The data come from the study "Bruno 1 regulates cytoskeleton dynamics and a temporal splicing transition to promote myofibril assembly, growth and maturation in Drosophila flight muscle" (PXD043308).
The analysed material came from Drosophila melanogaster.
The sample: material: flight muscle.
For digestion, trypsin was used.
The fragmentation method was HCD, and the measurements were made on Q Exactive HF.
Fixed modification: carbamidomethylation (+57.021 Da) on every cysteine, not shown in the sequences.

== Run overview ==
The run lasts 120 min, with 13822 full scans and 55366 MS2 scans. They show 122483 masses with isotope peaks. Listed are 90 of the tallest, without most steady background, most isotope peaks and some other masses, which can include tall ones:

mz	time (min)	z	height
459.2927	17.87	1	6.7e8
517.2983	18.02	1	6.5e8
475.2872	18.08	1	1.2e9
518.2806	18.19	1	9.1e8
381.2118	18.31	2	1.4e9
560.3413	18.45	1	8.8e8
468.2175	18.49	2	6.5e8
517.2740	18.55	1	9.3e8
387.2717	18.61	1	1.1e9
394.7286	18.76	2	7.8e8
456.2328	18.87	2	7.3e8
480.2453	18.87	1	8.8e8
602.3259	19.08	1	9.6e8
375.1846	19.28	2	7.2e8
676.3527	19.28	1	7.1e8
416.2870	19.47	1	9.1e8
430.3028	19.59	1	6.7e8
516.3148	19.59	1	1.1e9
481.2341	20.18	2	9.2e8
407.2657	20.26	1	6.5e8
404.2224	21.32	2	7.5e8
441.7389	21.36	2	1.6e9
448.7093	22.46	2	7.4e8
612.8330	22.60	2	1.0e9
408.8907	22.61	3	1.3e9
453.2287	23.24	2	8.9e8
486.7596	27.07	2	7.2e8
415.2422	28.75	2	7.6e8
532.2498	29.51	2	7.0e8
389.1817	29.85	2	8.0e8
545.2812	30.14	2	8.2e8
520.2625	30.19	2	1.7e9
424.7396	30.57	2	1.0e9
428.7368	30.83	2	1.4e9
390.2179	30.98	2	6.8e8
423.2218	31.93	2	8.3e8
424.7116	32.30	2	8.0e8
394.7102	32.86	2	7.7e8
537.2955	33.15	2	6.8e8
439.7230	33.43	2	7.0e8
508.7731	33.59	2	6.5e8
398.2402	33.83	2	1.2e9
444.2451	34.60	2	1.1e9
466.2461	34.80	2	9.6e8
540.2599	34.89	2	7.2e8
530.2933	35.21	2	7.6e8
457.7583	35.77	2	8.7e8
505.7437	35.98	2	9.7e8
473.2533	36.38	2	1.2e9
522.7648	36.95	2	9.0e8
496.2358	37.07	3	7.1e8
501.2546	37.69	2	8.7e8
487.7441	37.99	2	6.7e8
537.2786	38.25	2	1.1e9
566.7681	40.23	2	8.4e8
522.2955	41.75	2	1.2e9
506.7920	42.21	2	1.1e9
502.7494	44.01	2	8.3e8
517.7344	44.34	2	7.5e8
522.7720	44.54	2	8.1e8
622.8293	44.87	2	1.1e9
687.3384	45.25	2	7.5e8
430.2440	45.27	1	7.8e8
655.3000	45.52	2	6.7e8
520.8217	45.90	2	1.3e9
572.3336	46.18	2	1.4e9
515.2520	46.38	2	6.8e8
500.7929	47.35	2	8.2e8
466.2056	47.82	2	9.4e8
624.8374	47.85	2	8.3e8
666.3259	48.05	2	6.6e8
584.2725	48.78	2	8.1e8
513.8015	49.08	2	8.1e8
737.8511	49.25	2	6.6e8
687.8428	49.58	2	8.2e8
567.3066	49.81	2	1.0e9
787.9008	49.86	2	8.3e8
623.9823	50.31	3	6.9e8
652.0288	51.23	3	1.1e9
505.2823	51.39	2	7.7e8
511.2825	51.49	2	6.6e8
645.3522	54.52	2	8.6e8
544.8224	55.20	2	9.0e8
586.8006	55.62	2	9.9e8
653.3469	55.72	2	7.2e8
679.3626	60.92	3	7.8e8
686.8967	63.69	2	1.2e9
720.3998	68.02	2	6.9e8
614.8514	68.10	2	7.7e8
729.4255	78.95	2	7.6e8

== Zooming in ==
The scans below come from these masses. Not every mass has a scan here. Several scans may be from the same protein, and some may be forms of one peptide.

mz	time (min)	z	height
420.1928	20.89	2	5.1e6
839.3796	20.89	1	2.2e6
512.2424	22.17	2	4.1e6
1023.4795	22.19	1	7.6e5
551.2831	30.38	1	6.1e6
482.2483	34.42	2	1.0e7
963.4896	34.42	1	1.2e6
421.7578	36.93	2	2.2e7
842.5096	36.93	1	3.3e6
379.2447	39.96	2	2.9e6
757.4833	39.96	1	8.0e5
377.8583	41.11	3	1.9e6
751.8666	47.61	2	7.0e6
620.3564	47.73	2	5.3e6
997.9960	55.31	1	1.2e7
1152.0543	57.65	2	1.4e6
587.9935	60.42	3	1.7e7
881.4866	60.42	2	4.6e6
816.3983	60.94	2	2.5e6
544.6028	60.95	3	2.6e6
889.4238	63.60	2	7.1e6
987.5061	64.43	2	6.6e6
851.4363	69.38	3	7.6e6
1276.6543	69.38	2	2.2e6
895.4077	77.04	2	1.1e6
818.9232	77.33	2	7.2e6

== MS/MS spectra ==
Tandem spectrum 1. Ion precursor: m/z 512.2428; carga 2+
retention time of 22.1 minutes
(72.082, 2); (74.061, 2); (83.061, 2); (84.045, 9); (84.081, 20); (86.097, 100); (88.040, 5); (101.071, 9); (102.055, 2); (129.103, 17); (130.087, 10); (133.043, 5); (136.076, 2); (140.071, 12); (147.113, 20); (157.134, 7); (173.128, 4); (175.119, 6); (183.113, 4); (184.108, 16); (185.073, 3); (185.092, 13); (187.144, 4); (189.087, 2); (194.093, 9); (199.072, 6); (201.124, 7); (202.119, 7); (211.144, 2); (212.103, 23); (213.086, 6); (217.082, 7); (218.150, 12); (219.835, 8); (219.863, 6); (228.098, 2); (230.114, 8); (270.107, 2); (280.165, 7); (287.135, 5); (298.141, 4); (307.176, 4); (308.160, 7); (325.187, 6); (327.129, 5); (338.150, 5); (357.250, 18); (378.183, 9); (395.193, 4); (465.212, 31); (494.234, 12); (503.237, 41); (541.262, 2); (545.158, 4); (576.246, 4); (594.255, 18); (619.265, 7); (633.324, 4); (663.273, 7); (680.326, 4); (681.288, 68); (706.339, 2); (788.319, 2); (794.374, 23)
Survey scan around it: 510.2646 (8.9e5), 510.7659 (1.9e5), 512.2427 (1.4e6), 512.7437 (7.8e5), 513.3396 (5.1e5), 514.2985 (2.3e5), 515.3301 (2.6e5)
Fragment ions: 147.11 = y1 +K, 218.15 = y2 +A, 378.18 = y3 +C, 465.21 = y4 +S, 594.26 = y5 +E, 681.29 = y6 +S, 794.37 = y7 +I, 230.11 = b2 +QT, 129.10 = y1-H2O, 130.09 = y1-NH3, 201.12 = y2-NH3, 576.25 = y5-H2O, 663.27 = y6-H2O, 212.10 = b2-H2O, 213.09 = b2-NH3, 325.19 = b3-H2O, 541.26 = b5-H2O, 788.32 = b7-H2O, 101.07 = a1, 202.12 = a2, 503.24 = prec-H2O^2+, 189.09 = int SE-CO, 199.07 = int SE-H2O, 217.08 = int SE, 74.06 = immonium T, 84.05 = immonium E-H2O, 84.08 = immonium K-NH3, 86.10 = immonium L/I, 102.06 = immonium E, 133.04 = immonium C(cam)
Top hit: QTISESCAK
Confidence: firm, 99%

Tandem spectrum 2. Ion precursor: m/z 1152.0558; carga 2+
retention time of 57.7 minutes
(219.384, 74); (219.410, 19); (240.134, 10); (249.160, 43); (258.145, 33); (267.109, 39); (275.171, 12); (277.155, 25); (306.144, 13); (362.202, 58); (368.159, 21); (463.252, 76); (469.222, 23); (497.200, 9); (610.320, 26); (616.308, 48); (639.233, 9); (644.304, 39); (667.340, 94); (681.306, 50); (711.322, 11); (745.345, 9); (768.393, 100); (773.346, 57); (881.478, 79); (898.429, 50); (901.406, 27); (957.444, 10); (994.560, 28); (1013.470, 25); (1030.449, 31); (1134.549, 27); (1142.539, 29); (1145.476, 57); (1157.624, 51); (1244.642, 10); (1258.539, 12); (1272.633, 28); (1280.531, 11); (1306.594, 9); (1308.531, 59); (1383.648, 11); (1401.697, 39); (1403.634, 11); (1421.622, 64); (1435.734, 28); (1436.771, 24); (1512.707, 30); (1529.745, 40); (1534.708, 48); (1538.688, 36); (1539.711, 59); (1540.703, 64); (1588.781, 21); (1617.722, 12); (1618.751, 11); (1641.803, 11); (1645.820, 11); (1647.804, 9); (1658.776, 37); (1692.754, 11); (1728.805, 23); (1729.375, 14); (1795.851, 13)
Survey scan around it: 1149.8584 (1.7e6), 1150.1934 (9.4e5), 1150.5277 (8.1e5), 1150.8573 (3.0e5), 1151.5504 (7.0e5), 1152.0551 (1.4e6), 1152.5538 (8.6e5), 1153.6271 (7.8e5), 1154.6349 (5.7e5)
Fragment ions: 275.17 = y2 +QK, 362.20 = y3 +S, 463.25 = y4 +T, 610.32 = y5 +F, 667.34 = y6 +G, 768.39 = y7 +T, 881.48 = y8 +L, 994.56 = y9 +L, 1157.62 = y10 +Y, 1272.63 = y11 +D, 1401.70 = y12 +E, 1529.75 = y13 +Q, 1658.78 = y14 +E, 1795.85 = y15 +H, 898.43 = y15^2+, 1013.47 = y17^2+ +TE, 277.16 = b2 +YI, 644.30 = b5 +TEH, 773.35 = b6 +E, 901.41 = b7 +Q, 1030.45 = b8 +E, 1145.48 = b9 +D, 1308.53 = b10 +Y, 1421.62 = b11 +L, 711.32 = b11^2+, 1534.71 = b12 +L, 1692.75 = b14 +TG, 258.15 = y2-NH3, 1512.71 = y13-NH3, 1617.72 = b13-H2O, 1618.75 = b13-NH3, 249.16 = a2, 616.31 = a5, 1142.54 = prec-H2O^2+, 267.11 = int EH, 306.14 = int TGF, 368.16 = int TEH, 497.20 = int TEHE
Top hit: YITEHEQEDYLLTGFTSQK via the M+1 peak
Confidence: firm, 99%

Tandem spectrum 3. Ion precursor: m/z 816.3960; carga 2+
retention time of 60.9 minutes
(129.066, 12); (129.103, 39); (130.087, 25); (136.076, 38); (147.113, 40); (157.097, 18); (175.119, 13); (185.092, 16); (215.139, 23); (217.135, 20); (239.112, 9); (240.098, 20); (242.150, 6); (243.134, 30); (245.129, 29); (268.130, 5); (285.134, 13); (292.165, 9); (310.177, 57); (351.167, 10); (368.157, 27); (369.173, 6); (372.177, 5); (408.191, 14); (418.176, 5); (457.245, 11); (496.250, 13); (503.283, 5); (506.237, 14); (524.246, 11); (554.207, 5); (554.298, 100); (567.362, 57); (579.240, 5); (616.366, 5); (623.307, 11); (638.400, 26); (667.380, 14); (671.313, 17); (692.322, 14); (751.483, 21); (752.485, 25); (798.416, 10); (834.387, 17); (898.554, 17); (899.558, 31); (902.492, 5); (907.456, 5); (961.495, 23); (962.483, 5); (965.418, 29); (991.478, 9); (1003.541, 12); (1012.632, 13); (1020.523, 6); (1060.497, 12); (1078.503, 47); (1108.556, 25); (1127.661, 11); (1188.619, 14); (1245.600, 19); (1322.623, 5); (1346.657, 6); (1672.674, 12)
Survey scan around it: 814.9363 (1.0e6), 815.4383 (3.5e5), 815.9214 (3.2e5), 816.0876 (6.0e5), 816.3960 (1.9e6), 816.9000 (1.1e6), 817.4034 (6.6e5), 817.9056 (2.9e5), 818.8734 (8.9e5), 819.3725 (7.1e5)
Fragment ions: 147.11 = y1 +K, 310.18 = y2 +Y, 457.25 = y3 +F, 554.30 = y4 +P, 667.38 = y5 +L, 798.42 = y6 +M, 961.50 = y7 +Y, 1108.56 = y8 +F, 1245.60 = y9 +H, 623.31 = y9^2+, 1346.66 = y10 +T, 185.09 = b2 +SP, 524.25 = b5 +TTH, 671.31 = b6 +F, 834.39 = b7 +Y, 965.42 = b8 +M, 1078.50 = b9 +L, 1322.62 = b11 +PF, 129.10 = y1-H2O, 130.09 = y1-NH3, 292.17 = y2-H2O, 268.13 = b3-H2O, 369.17 = b4-H2O, 506.24 = b5-H2O, 1060.50 = b9-H2O, 157.10 = a2, 496.25 = a5, 217.14 = int PF-CO, 239.11 = int TH, 245.13 = int PF, 285.13 = int HF, 408.19 = int PFY, 579.24 = int HFYM, 136.08 = immonium Y
Top hit: SPTTHFYMLPFYK
Confidence: good, 90%
Probable co-eluting peptide: LEEAGGATSAQIELNK (2+, m/z 815.92): 243.13 = b2, 372.18 = b3, 503.28 = y4, 616.37 = y5, 902.49 = y8, 1003.54 = y9, 1188.62 = y12

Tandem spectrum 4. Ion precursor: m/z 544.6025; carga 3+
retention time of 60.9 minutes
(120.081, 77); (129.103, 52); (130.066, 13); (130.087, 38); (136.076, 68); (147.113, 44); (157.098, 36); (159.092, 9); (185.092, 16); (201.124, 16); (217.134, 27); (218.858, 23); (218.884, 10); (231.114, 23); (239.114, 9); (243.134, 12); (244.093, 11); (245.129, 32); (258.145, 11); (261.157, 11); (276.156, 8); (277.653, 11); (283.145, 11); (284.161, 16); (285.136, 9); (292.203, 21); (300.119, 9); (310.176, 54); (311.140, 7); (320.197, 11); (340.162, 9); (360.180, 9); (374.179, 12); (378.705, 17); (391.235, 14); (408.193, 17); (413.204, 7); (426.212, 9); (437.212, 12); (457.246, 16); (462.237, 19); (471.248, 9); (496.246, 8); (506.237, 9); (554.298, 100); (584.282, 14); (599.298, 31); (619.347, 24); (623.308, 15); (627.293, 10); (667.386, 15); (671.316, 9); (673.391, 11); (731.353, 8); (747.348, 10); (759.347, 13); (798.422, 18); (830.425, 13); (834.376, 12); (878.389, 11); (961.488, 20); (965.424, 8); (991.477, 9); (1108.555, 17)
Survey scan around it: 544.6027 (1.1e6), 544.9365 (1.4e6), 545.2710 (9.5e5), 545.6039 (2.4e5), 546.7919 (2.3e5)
The same neutral mass as scan 3, at another charge and at about the same time. Shared peaks include scan 3's y2, y3, y4, y5, y6, y7, y8 and y9^2+.
Fragment ions: 147.11 = y1 +K, 310.18 = y2 +Y, 457.25 = y3 +F, 554.30 = y4 +P, 277.65 = y4^2+, 667.39 = y5 +L, 798.42 = y6 +M, 961.49 = y7 +Y, 1108.56 = y8 +F, 623.31 = y9^2+ +H, 185.09 = b2 +SP, 671.32 = b6, 834.38 = b7 +Y, 965.42 = b8 +M, 129.10 = y1-H2O, 130.09 = y1-NH3, 506.24 = b5-H2O, 157.10 = a2, 258.15 = a3, 217.13 = int PF-CO, 239.11 = int TH, 245.13 = int PF, 283.15 = int FY-CO, 285.14 = int HF, 311.14 = int FY, 340.16 = int TTH, 408.19 = int YML, 437.21 = int PTTH, 584.28 = int PTTHF, 747.35 = int PTTHFY, 120.08 = immonium F, 136.08 = immonium Y
Top hit: SPTTHFYMLPFYK
Confidence: firm, 99%

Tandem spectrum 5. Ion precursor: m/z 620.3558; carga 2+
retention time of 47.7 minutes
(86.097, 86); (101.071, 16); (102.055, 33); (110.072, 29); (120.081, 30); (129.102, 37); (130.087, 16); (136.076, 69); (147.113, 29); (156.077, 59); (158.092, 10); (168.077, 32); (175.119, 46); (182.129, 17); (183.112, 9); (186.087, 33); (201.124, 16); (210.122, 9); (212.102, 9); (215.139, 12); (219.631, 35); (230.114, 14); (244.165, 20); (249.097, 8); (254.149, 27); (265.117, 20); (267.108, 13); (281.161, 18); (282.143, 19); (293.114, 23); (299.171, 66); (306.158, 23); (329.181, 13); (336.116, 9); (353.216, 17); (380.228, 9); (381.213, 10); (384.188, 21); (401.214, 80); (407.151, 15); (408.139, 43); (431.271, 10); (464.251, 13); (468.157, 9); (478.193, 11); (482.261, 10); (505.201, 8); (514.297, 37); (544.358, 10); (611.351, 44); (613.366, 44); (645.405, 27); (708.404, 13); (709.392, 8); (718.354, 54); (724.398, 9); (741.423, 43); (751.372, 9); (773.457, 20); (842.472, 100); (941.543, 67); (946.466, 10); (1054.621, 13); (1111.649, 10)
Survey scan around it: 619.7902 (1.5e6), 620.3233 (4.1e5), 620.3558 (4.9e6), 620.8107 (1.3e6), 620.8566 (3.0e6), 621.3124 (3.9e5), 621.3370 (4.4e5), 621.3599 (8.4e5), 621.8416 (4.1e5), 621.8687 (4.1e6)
Fragment ions: 175.12 = y1 +R, 401.21 = y3 +PE, 514.30 = y4 +I, 613.37 = y5 +V, 741.42 = y6 +Q, 842.47 = y7 +T, 941.54 = y8 +V, 1054.62 = y9 +I, 1111.65 = y10 +G, 186.09 = b2 +QG, 299.17 = b3 +I, 384.19 = y3-NH3, 724.40 = y6-NH3, 168.08 = b2-H2O, 281.16 = b3-H2O, 282.14 = b3-NH3, 380.23 = b4-H2O, 381.21 = b4-NH3, 482.26 = b5-NH3, 708.40 = b7-H2O, 709.39 = b7-NH3, 101.07 = a1, 158.09 = a2, 611.35 = prec-H2O^2+, 183.11 = int VT-H2O, 201.12 = int VT, 212.10 = int TQ-H2O, 230.11 = int TQ, 329.18 = int VTQ, 86.10 = immonium L/I, 102.06 = immonium E
Top hit: QGIVTQVIPER
Confidence: firm, 99%

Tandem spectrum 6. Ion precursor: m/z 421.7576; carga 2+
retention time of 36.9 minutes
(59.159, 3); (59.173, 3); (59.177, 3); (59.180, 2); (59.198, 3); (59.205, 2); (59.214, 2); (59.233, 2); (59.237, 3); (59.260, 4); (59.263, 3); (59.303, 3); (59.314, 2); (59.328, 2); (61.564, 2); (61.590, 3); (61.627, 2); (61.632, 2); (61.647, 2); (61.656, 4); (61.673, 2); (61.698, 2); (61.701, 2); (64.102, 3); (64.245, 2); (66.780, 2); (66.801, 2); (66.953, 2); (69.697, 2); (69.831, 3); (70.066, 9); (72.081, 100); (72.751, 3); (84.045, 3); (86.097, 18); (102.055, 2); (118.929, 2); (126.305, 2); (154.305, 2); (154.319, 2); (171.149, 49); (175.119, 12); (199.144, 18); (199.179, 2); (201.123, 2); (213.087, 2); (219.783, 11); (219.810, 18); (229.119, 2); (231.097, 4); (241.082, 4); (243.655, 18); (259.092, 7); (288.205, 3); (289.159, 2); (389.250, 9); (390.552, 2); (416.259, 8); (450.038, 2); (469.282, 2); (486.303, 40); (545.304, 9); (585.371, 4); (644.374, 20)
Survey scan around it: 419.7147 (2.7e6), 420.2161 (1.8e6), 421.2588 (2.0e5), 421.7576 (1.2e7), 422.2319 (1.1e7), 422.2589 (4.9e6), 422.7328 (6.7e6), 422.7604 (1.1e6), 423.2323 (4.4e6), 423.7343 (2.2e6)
Fragment ions: 175.12 = y1 +R, 288.21 = y2 +L, 416.26 = y3 +Q, 545.30 = y4 +E, 644.37 = y5 +V, 199.14 = b2 +VV, 171.15 = a2, 201.12 = int VE-CO, 229.12 = int VE, 72.08 = immonium V, 84.05 = immonium E-H2O, 86.10 = immonium L/I, 102.06 = immonium E
Top hit: VVVEQLR
Confidence: firm, 98%

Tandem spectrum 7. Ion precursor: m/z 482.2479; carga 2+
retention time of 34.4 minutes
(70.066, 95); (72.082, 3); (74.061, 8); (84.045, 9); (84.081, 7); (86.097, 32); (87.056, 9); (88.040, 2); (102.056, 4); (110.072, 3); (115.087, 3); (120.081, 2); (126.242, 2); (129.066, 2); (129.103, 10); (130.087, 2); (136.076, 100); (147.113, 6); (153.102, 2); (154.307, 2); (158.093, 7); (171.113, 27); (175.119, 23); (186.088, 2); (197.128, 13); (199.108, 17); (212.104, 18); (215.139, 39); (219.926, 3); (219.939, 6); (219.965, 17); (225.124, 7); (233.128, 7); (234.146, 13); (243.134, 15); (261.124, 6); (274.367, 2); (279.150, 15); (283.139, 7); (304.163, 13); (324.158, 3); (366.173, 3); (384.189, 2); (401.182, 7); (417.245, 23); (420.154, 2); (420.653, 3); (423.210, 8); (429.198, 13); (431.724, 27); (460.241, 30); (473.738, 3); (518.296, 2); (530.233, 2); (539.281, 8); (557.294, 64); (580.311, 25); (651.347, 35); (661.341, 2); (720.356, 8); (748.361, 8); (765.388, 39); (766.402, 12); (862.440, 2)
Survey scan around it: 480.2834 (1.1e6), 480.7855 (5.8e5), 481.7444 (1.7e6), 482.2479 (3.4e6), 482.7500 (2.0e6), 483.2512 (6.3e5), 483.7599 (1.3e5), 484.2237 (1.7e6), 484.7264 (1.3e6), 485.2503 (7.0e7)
Fragment ions: 175.12 = y1 +R, 304.16 = y2 +E, 417.25 = y3 +I, 580.31 = y4 +Y, 651.35 = y5 +A, 765.39 = y6 +N, 862.44 = y7 +P, 431.72 = y7^2+, 199.11 = b2 +TP, 384.19 = b4 +NA, 158.09 = y1-NH3, 748.36 = y6-NH3, 423.21 = y7-NH3^2+, 366.17 = b4-H2O, 74.06 = a1, 171.11 = a2, 473.74 = prec-NH3^2+, 186.09 = int NA, 212.10 = int PN, 215.14 = int IE-CO, 225.12 = int IE-H2O, 243.13 = int IE, 283.14 = int PNA, 70.07 = immonium P, 84.05 = immonium E-H2O, 86.10 = immonium L/I, 87.06 = immonium N, 102.06 = immonium E, 136.08 = immonium Y
Top hit: TPNAYIER
Confidence: firm, 99%

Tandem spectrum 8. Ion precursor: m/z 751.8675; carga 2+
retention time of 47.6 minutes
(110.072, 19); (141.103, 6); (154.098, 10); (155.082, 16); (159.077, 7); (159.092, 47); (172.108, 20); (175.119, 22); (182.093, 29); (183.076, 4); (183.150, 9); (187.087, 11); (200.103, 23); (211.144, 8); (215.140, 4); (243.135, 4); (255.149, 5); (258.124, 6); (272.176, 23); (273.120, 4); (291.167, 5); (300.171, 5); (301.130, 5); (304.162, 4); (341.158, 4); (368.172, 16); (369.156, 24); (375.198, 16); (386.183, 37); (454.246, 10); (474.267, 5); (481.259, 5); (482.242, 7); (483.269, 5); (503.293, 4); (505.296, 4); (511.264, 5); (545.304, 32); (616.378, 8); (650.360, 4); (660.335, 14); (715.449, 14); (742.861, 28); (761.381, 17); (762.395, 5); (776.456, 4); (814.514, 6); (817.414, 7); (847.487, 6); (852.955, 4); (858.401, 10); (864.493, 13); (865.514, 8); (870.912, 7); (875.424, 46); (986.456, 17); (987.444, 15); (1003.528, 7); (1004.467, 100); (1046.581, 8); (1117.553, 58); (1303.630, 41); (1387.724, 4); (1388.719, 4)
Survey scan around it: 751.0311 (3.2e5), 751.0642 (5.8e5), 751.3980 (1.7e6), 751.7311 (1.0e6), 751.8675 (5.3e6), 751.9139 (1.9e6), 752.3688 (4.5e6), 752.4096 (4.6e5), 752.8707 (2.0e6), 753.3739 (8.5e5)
Fragment ions: 175.12 = y1 +R, 304.16 = y2 +E, 375.20 = y3 +A, 474.27 = y4 +V, 545.30 = y5 +A, 660.34 = y6 +D, 761.38 = y7 +T, 875.42 = y8 +N, 1004.47 = y9 +E, 1117.55 = y10 +I, 1303.63 = y11 +W, 200.10 = b2 +QA, 386.18 = b3 +W, 858.40 = y8-NH3, 986.46 = y9-H2O, 987.44 = y9-NH3, 182.09 = b2-H2O, 183.08 = b2-NH3, 368.17 = b3-H2O, 369.16 = b3-NH3, 481.26 = b4-H2O, 482.24 = b4-NH3, 172.11 = a2, 742.86 = prec-H2O^2+, 215.14 = int IE-CO, 243.14 = int IE, 258.12 = int AW, 272.18 = int WI-CO, 300.17 = int WI, 159.09 = immonium W
Top hit: QAWIENTDAVAER
Confidence: firm, 99%

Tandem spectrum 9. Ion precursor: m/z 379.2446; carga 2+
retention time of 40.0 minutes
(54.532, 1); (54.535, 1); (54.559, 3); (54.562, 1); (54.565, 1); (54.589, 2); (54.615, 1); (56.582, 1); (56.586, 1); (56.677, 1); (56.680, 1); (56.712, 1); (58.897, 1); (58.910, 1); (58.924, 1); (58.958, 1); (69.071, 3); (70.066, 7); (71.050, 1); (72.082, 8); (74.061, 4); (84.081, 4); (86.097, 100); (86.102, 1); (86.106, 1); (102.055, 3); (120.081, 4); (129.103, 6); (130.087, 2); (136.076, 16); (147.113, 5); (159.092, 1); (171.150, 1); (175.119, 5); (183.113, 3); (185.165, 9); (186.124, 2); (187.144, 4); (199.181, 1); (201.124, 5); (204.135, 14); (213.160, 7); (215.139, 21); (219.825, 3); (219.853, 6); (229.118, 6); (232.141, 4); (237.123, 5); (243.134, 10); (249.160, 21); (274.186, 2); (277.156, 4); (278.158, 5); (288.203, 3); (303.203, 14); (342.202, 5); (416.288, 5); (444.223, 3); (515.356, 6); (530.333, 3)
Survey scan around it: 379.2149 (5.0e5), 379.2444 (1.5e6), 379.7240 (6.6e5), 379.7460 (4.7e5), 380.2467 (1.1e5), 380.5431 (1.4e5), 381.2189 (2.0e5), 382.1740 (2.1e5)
Fragment ions: 147.11 = y1 +K, 204.14 = y2 +G, 303.20 = y3 +V, 416.29 = y4 +L, 515.36 = y5 +V, 243.13 = b2 +IE, 342.20 = b3 +V, 129.10 = y1-H2O, 130.09 = y1-NH3, 186.12 = y2-H2O, 215.14 = a2, 185.17 = int VL-CO, 201.12 = int EV-CO, 213.16 = int VL, 229.12 = int EV, 72.08 = immonium V, 84.08 = immonium K-NH3, 86.10 = immonium L/I, 102.06 = immonium E
Top hit: IEVLVGK
Confidence: firm, 99%

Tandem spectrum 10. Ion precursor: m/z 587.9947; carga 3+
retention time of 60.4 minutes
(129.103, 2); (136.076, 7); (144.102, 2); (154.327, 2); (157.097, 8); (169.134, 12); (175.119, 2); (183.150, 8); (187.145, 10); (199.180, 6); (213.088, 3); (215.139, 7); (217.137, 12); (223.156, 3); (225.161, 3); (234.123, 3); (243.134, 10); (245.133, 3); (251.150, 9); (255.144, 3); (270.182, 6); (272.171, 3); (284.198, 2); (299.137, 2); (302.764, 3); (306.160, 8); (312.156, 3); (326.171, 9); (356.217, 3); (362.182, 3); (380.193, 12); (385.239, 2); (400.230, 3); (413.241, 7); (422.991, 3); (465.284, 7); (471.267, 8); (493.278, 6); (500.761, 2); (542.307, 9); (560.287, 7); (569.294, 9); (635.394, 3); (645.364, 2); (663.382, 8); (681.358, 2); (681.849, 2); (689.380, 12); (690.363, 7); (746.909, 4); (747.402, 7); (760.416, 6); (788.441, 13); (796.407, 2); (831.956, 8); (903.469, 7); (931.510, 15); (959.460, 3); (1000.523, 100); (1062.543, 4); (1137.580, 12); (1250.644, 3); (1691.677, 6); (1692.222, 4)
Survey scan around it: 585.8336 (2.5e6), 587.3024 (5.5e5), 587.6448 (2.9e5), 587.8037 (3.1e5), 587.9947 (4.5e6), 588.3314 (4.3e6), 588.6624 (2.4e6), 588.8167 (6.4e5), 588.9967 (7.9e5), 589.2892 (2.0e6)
Fragment ions: 175.12 = y1 +R, 272.17 = y2 +P, 400.23 = y3 +Q, 471.27 = y4 +A, 542.31 = y5 +A, 689.38 = y6 +F, 788.44 = y7 +V, 903.47 = y8 +D, 1000.52 = y9 +P, 500.76 = y9^2+, 1137.58 = y10 +H, 569.29 = y10^2+, 690.36 = y12^2+ +EL, 746.91 = y13^2+ +I, 831.96 = y15^2+ +GL, 157.10 = b2 +VG, 270.18 = b3 +L, 255.14 = y2-NH3, 560.29 = y10-H2O^2+, 681.36 = y12-H2O^2+, 681.85 = y12-NH3^2+, 129.10 = a2, 213.09 = int PD, 215.14 = int IE-CO, 223.16 = int LH-CO, 243.13 = int IE, 251.15 = int LH, 284.20 = int GLI, 312.16 = int PDV, 356.22 = int LIE, 362.18 = int ELH-H2O, 380.19 = int ELH, 413.24 = int GLIE, 493.28 = int IELH
Top hit: VGLIELHPDVFAAQPR
Confidence: firm, 99%

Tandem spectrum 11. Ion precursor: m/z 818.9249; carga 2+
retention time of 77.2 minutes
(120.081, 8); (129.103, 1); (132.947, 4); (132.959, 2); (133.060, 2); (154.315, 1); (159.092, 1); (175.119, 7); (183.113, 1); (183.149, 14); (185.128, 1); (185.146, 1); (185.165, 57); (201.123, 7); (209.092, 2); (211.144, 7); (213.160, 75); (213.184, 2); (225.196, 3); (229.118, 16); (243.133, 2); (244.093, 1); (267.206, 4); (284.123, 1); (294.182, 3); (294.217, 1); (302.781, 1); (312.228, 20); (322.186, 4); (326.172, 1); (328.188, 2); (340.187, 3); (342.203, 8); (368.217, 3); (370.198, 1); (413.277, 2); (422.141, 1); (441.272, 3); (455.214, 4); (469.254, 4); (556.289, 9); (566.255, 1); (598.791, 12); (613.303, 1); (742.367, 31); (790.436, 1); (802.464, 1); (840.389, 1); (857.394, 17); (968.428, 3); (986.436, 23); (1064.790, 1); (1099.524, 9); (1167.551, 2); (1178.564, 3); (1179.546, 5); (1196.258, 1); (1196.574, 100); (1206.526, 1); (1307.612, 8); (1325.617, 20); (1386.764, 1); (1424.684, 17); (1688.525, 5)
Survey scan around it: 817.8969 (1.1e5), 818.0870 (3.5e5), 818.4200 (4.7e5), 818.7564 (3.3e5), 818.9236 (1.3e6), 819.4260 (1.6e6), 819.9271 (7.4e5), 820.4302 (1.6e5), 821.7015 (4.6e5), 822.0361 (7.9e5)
Fragment ions: 175.12 = y1 +R, 322.19 = y2 +F, 469.25 = y3 +F, 556.29 = y4 +S, 742.37 = y5 +W, 857.39 = y6 +D, 986.44 = y7 +E, 1099.52 = y8 +I, 1196.57 = y9 +P, 598.79 = y9^2+, 1325.62 = y10 +E, 1424.68 = y11 +V, 213.16 = b2 +VL, 312.23 = b3 +V, 441.27 = b4 +E, 968.43 = y7-H2O, 1178.56 = y9-H2O, 1179.55 = y9-NH3, 1307.61 = y10-H2O, 294.22 = b3-H2O, 185.17 = a2, 413.28 = a4, 183.15 = int PI-CO, 201.12 = int VE-CO, 211.14 = int PI, 229.12 = int VE, 243.13 = int IE, 326.17 = int VEP, 340.19 = int EPI, 342.20 = int LVE, 455.21 = int PIED, 120.08 = immonium F, 159.09 = immonium W
Top hit: VLVEPIEDWSFFR
Confidence: firm, 99%

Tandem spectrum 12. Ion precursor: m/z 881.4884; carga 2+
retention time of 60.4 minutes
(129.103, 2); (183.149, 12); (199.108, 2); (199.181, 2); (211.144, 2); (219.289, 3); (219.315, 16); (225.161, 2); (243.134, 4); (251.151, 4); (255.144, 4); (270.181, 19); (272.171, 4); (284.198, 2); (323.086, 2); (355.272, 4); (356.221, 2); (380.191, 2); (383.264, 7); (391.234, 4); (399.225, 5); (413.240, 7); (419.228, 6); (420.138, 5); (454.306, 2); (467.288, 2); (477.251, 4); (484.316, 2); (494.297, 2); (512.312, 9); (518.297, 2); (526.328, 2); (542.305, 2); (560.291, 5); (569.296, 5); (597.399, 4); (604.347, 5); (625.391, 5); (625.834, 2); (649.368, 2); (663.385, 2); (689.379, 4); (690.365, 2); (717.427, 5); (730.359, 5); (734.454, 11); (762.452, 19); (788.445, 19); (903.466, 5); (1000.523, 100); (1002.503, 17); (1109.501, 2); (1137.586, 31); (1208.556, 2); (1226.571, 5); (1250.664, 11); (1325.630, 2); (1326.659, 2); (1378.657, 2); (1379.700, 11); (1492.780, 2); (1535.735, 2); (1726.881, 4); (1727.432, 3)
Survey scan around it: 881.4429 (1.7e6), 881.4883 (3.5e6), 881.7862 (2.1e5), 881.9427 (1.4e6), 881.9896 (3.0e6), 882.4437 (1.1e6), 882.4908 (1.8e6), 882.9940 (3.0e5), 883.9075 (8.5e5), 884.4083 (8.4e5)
The same neutral mass as scan 10, at another charge and at about the same time. The peaks in common include scan 10's y5, y6, y7, y8, y9, y10, y10^2+ and y12^2+.
Fragment ions: 272.17 = y2 +PR, 542.31 = y5 +AAQ, 689.38 = y6 +F, 788.45 = y7 +V, 903.47 = y8 +D, 1000.52 = y9 +P, 1137.59 = y10 +H, 569.30 = y10^2+, 1250.66 = y11 +L, 625.83 = y11^2+, 1379.70 = y12 +E, 690.37 = y12^2+, 1492.78 = y13 +I, 270.18 = b3 +VGL, 383.26 = b4 +I, 512.31 = b5 +E, 625.39 = b6 +L, 762.45 = b7 +H, 255.14 = y2-NH3, 560.29 = y10-H2O^2+, 494.30 = b5-H2O, 129.10 = a2, 355.27 = a4, 484.32 = a5, 597.40 = a6, 734.45 = a7, 243.13 = int IE, 251.15 = int LH, 284.20 = int GLI, 356.22 = int LIE, 380.19 = int ELH, 413.24 = int GLIE
Top hit: VGLIELHPDVFAAQPR
Confidence: firm, 99%

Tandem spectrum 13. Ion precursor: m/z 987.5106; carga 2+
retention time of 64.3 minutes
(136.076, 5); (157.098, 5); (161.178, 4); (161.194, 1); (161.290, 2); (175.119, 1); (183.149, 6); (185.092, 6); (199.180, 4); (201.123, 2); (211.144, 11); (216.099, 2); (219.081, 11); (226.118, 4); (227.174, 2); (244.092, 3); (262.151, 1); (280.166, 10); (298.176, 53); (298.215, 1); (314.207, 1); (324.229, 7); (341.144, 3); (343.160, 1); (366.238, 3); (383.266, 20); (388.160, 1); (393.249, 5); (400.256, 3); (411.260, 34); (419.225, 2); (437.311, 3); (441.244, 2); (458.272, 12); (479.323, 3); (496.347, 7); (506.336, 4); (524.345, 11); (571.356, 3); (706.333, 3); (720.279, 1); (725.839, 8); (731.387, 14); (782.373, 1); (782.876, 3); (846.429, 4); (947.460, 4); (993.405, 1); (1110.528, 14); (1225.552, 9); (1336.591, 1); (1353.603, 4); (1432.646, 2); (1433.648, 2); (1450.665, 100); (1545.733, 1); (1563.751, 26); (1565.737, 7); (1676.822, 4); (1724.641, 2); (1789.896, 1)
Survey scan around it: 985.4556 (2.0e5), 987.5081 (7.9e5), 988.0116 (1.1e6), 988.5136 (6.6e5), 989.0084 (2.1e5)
Fragment ions: 175.12 = y1 +R, 262.15 = y2 +S, 458.27 = y4 +PV, 571.36 = y5 +L, 731.39 = y6 +C, 947.46 = y8 +TD, 1110.53 = y9 +Y, 1225.55 = y10 +D, 1353.60 = y11 +Q, 1450.67 = y12 +P, 725.84 = y12^2+, 1563.75 = y13 +L, 782.37 = y13^2+, 1676.82 = y14 +I, 185.09 = b2 +SP, 298.18 = b3 +L, 411.26 = b4 +I, 524.35 = b5 +L, 441.24 = y4-NH3, 1336.59 = y11-NH3, 1432.65 = y12-H2O, 1433.65 = y12-NH3, 1545.73 = y13-H2O, 280.17 = b3-H2O, 393.25 = b4-H2O, 506.34 = b5-H2O, 157.10 = a2, 383.27 = a4, 496.35 = a5, 183.15 = int PL-CO, 199.18 = int LI-CO, 211.14 = int PL, 216.10 = int QD-CO, 226.12 = int PQ, 227.17 = int LI, 244.09 = int QD, 324.23 = int PLI, 341.14 = int PQD, 437.31 = int PLIL, 720.28 = int PQDYTD, 136.08 = immonium Y
Top hit: SPLILPQDYTDCLPVSR
Confidence: good, 90%

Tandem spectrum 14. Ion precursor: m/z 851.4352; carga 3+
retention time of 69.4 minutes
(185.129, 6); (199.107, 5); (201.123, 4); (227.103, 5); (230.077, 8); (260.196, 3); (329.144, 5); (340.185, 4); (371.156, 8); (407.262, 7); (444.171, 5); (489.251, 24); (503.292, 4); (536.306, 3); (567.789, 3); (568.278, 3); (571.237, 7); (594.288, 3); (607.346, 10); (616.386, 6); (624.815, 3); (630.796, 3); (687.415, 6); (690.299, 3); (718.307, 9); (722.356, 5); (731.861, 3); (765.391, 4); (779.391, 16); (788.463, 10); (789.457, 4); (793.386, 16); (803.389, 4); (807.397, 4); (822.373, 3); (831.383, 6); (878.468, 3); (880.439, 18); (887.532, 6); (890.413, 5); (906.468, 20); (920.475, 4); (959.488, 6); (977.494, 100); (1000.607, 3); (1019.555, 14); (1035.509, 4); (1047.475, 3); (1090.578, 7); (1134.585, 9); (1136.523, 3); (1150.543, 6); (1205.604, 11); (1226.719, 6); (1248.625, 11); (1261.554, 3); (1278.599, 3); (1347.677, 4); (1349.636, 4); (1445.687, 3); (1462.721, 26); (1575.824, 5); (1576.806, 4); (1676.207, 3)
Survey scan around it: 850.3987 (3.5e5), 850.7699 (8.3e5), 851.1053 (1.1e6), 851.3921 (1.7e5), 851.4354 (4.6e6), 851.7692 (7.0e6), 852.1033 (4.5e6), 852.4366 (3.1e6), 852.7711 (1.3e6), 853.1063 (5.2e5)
Fragment ions: 260.20 = y2 +LK, 407.26 = y3 +F, 536.31 = y4 +E, 607.35 = y5 +A, 779.39 = y7 +GD, 880.44 = y8 +T, 977.49 = y9 +P, 489.25 = y9^2+, 1090.58 = y10 +I, 1205.60 = y11 +D, 185.13 = b2 +LA, 793.39 = b7, 906.47 = b8 +I, 1019.56 = b9 +I, 1134.59 = b10 +D, 567.79 = b10^2+, 1248.63 = b11 +N, 624.82 = b11^2+, 1347.68 = b12 +V, 1462.72 = b13 +D, 731.86 = b13^2+, 959.49 = y9-H2O, 1445.69 = b13-NH3, 765.39 = a7, 878.47 = a8, 199.11 = int PT, 230.08 = int DN, 329.14 = int DNV, 371.16 = int PTGD, 444.17 = int DNVD, 571.24 = int PTGDAE
Top hit: LAQDDLHIIDNVDIPTGDAEFLK
Confidence: firm, 99%

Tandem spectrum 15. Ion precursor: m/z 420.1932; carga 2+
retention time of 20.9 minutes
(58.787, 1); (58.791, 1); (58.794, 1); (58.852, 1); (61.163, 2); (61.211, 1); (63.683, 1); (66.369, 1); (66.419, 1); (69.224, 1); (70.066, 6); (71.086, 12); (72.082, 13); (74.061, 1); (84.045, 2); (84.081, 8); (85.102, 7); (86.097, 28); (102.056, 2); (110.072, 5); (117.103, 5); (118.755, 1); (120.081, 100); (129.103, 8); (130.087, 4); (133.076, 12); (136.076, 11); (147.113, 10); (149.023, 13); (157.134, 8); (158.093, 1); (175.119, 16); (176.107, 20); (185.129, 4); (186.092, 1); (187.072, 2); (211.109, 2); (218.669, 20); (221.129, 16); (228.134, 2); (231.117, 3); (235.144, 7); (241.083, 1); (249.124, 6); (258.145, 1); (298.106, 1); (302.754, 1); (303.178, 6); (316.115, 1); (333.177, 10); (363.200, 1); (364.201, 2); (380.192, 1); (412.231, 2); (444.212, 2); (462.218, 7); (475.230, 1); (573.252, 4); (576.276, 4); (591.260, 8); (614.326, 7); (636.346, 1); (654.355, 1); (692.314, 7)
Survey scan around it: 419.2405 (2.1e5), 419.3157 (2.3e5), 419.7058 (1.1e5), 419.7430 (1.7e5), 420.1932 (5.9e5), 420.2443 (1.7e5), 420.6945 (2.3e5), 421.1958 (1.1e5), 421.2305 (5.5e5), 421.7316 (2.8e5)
Fragment ions: 147.11 = y1 +K, 333.18 = y3 +GE, 462.22 = y4 +E, 591.26 = y5 +E, 692.31 = y6 +T, 249.12 = b2 +FT, 129.10 = y1-H2O, 130.09 = y1-NH3, 258.15 = y2-H2O, 444.21 = y4-H2O, 573.25 = y5-H2O, 231.12 = b2-H2O, 221.13 = a2, 187.07 = int EG, 316.12 = int EEG, 74.06 = immonium T, 84.05 = immonium E-H2O, 84.08 = immonium K-NH3, 102.06 = immonium E, 120.08 = immonium F
Top hit: FTEEGEK
Confidence: firm, 99%

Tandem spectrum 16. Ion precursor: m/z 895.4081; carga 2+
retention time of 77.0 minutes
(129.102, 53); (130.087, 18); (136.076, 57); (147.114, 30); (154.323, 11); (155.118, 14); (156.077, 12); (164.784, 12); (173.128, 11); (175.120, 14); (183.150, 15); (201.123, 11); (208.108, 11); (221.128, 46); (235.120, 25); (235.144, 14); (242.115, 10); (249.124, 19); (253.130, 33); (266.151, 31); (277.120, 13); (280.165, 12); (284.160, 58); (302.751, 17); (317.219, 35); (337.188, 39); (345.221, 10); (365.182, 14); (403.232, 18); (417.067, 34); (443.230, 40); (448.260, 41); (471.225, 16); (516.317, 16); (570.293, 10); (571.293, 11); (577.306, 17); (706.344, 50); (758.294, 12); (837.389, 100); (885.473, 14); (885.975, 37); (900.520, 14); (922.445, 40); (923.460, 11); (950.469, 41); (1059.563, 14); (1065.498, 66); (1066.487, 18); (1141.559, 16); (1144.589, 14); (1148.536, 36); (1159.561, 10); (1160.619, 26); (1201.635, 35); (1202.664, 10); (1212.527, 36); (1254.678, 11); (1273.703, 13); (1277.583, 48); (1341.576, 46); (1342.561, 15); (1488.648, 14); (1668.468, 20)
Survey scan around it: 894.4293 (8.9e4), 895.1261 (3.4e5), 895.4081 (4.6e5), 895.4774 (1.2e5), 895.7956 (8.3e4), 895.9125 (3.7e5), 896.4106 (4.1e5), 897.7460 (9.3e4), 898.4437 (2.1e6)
Fragment ions: 147.11 = y1 +K, 317.22 = y3 +GI, 448.26 = y4 +M, 577.31 = y5 +E, 706.34 = y6 +E, 837.39 = y7 +M, 950.47 = y8 +I, 1065.50 = y9 +D, 1212.53 = y10 +M[Oxidation], 1341.58 = y11 +E, 1488.65 = y12 +F, 201.12 = b2 +LS, 1342.56 = b11, 129.10 = y1-H2O, 130.09 = y1-NH3, 1148.54 = y10-CH4SO, 1277.58 = y11-CH4SO, 284.16 = b3-H2O, 173.13 = a2
Top hit: LSTFEM[Oxidation]DIMEEMGIK
Confidence: firm, 99%

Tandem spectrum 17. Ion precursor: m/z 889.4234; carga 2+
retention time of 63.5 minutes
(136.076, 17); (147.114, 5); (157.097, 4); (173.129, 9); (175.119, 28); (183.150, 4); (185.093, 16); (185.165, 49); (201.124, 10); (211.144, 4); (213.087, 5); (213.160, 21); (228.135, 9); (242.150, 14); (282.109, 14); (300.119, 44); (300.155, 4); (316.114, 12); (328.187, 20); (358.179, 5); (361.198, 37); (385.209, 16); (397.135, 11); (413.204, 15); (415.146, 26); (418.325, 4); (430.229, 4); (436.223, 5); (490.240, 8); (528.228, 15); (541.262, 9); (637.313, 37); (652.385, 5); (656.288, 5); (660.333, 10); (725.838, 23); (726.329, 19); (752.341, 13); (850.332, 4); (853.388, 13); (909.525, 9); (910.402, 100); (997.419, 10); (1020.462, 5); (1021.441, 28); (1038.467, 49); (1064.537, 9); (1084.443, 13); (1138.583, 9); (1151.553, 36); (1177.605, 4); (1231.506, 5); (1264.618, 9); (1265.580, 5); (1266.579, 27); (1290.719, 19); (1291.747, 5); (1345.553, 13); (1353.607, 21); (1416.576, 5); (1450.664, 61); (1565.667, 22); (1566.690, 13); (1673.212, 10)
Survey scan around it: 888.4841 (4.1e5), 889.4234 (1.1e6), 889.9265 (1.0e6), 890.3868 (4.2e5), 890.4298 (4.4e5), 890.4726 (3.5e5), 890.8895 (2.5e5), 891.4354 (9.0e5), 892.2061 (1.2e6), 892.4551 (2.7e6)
Fragment ions: 175.12 = y1 +R, 361.20 = y2 +W, 490.24 = y3 +E, 637.31 = y4 +F, 752.34 = y5 +D, 853.39 = y6 +T, 910.40 = y7 +G, 1038.47 = y8 +Q, 1151.55 = y9 +L, 1266.58 = y10 +D, 1353.61 = y11 +S, 1450.66 = y12 +P, 725.84 = y12^2+, 1565.67 = y13 +D, 213.16 = b2 +LV, 328.19 = b3 +D, 1020.46 = y8-H2O, 1021.44 = y8-NH3, 185.17 = a2, 157.10 = int PS-CO, 185.09 = int PS, 213.09 = int DP, 242.15 = int LQ, 282.11 = int DPS-H2O, 300.12 = int DPS, 413.20 = int PSDL, 415.15 = int DPSD, 541.26 = int PSDLQ
Top hit: LVDPSDLQGTDFEWR
Confidence: firm, 99%

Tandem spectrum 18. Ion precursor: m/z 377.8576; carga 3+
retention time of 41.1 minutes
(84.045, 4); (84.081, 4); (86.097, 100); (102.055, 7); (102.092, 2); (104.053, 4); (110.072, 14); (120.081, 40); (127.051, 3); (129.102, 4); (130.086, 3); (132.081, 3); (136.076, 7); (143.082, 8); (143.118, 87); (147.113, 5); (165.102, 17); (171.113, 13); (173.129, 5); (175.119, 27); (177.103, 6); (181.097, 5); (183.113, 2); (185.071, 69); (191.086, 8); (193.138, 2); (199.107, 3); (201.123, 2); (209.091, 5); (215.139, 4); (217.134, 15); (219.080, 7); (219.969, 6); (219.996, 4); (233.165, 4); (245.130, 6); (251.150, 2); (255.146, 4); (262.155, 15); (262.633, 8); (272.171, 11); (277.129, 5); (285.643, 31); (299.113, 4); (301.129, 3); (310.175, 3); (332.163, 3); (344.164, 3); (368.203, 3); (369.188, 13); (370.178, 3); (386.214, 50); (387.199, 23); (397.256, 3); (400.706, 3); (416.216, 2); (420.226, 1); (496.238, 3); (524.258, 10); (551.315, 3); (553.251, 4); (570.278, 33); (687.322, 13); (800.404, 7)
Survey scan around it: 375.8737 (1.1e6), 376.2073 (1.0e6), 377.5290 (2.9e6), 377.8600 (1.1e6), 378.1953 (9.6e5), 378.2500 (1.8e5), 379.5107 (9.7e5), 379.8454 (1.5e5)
Fragment ions: 175.12 = y1 +R, 387.20 = y3 +PD, 524.26 = y4 +H, 262.63 = y4^2+, 687.32 = y5 +Y, 344.16 = y5^2+, 800.40 = y6 +L, 400.71 = y6^2+, 201.12 = b2 +LS, 332.16 = b3 +M, 369.19 = y3-H2O, 183.11 = b2-H2O, 173.13 = a2, 86.10 = immonium L/I, 104.05 = immonium M, 110.07 = immonium H, 136.08 = immonium Y
Top hit: LSMLYHPDR
Confidence: firm, 98%

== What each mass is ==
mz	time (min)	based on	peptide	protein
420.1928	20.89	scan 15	FTEEGEK	mRpL24
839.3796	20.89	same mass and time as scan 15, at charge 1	FTEEGEK	mRpL24
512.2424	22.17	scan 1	QTISESCAK	Ggamma1
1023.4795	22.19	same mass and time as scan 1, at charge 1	QTISESCAK	Ggamma1
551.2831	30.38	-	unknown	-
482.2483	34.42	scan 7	TPNAYIER	mRpL24
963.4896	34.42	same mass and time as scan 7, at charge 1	TPNAYIER	mRpL24
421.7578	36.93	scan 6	VVVEQLR	Ggamma1
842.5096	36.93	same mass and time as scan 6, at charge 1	VVVEQLR	Ggamma1
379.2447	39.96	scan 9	IEVLVGK	mRpL24
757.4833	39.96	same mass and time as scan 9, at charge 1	IEVLVGK	mRpL24
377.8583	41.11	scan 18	LSMLYHPDR	LD38634p (Q9VHW5)
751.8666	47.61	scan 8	QAWIENTDAVAER	mRpL4
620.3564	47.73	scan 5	QGIVTQVIPER	mRpL24
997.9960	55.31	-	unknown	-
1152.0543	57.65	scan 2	YITEHEQEDYLLTGFTSQK via the M+1 peak	Ggamma1
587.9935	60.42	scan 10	VGLIELHPDVFAAQPR	mRpL4
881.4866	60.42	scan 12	VGLIELHPDVFAAQPR	mRpL4
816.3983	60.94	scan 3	SPTTHFYMLPFYK	mRpL4
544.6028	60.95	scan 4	SPTTHFYMLPFYK	mRpL4
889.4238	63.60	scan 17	LVDPSDLQGTDFEWR	mRpL24
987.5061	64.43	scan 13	SPLILPQDYTDCLPVSR	mRpL4
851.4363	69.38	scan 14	LAQDDLHIIDNVDIPTGDAEFLK	mRpL4
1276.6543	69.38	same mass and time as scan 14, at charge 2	LAQDDLHIIDNVDIPTGDAEFLK	mRpL4
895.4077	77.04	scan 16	LSTFEM[Oxidation]DIMEEMGIK	mRpL24
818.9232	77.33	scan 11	VLVEPIEDWSFFR	mRpL24

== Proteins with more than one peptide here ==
- Scans 1, 2 and 6: 3 peptides of Guanine nucleotide-binding protein subunit gamma-1 (Ggamma1, P38040). These scans cover residues 13-19, 27-35 and 39-57 of its 70 residues.
- Scans 3, 4, 8, 10, 12, 13 and 14: 5 peptides of Large ribosomal subunit protein uL4m (mRpL4, Q9V3D0). These scans cover residues 45-61, 66-78, 80-95, 160-172 and 185-207 of its 296 residues.
- Scans 5, 7, 9, 11, 15, 16 and 17: 7 peptides of Large ribosomal subunit protein uL24m (mRpL24, Q9VMY1). These scans cover residues 74-86, 90-96, 101-111, 151-172, 197-204 and 222-236 of its 247 residues.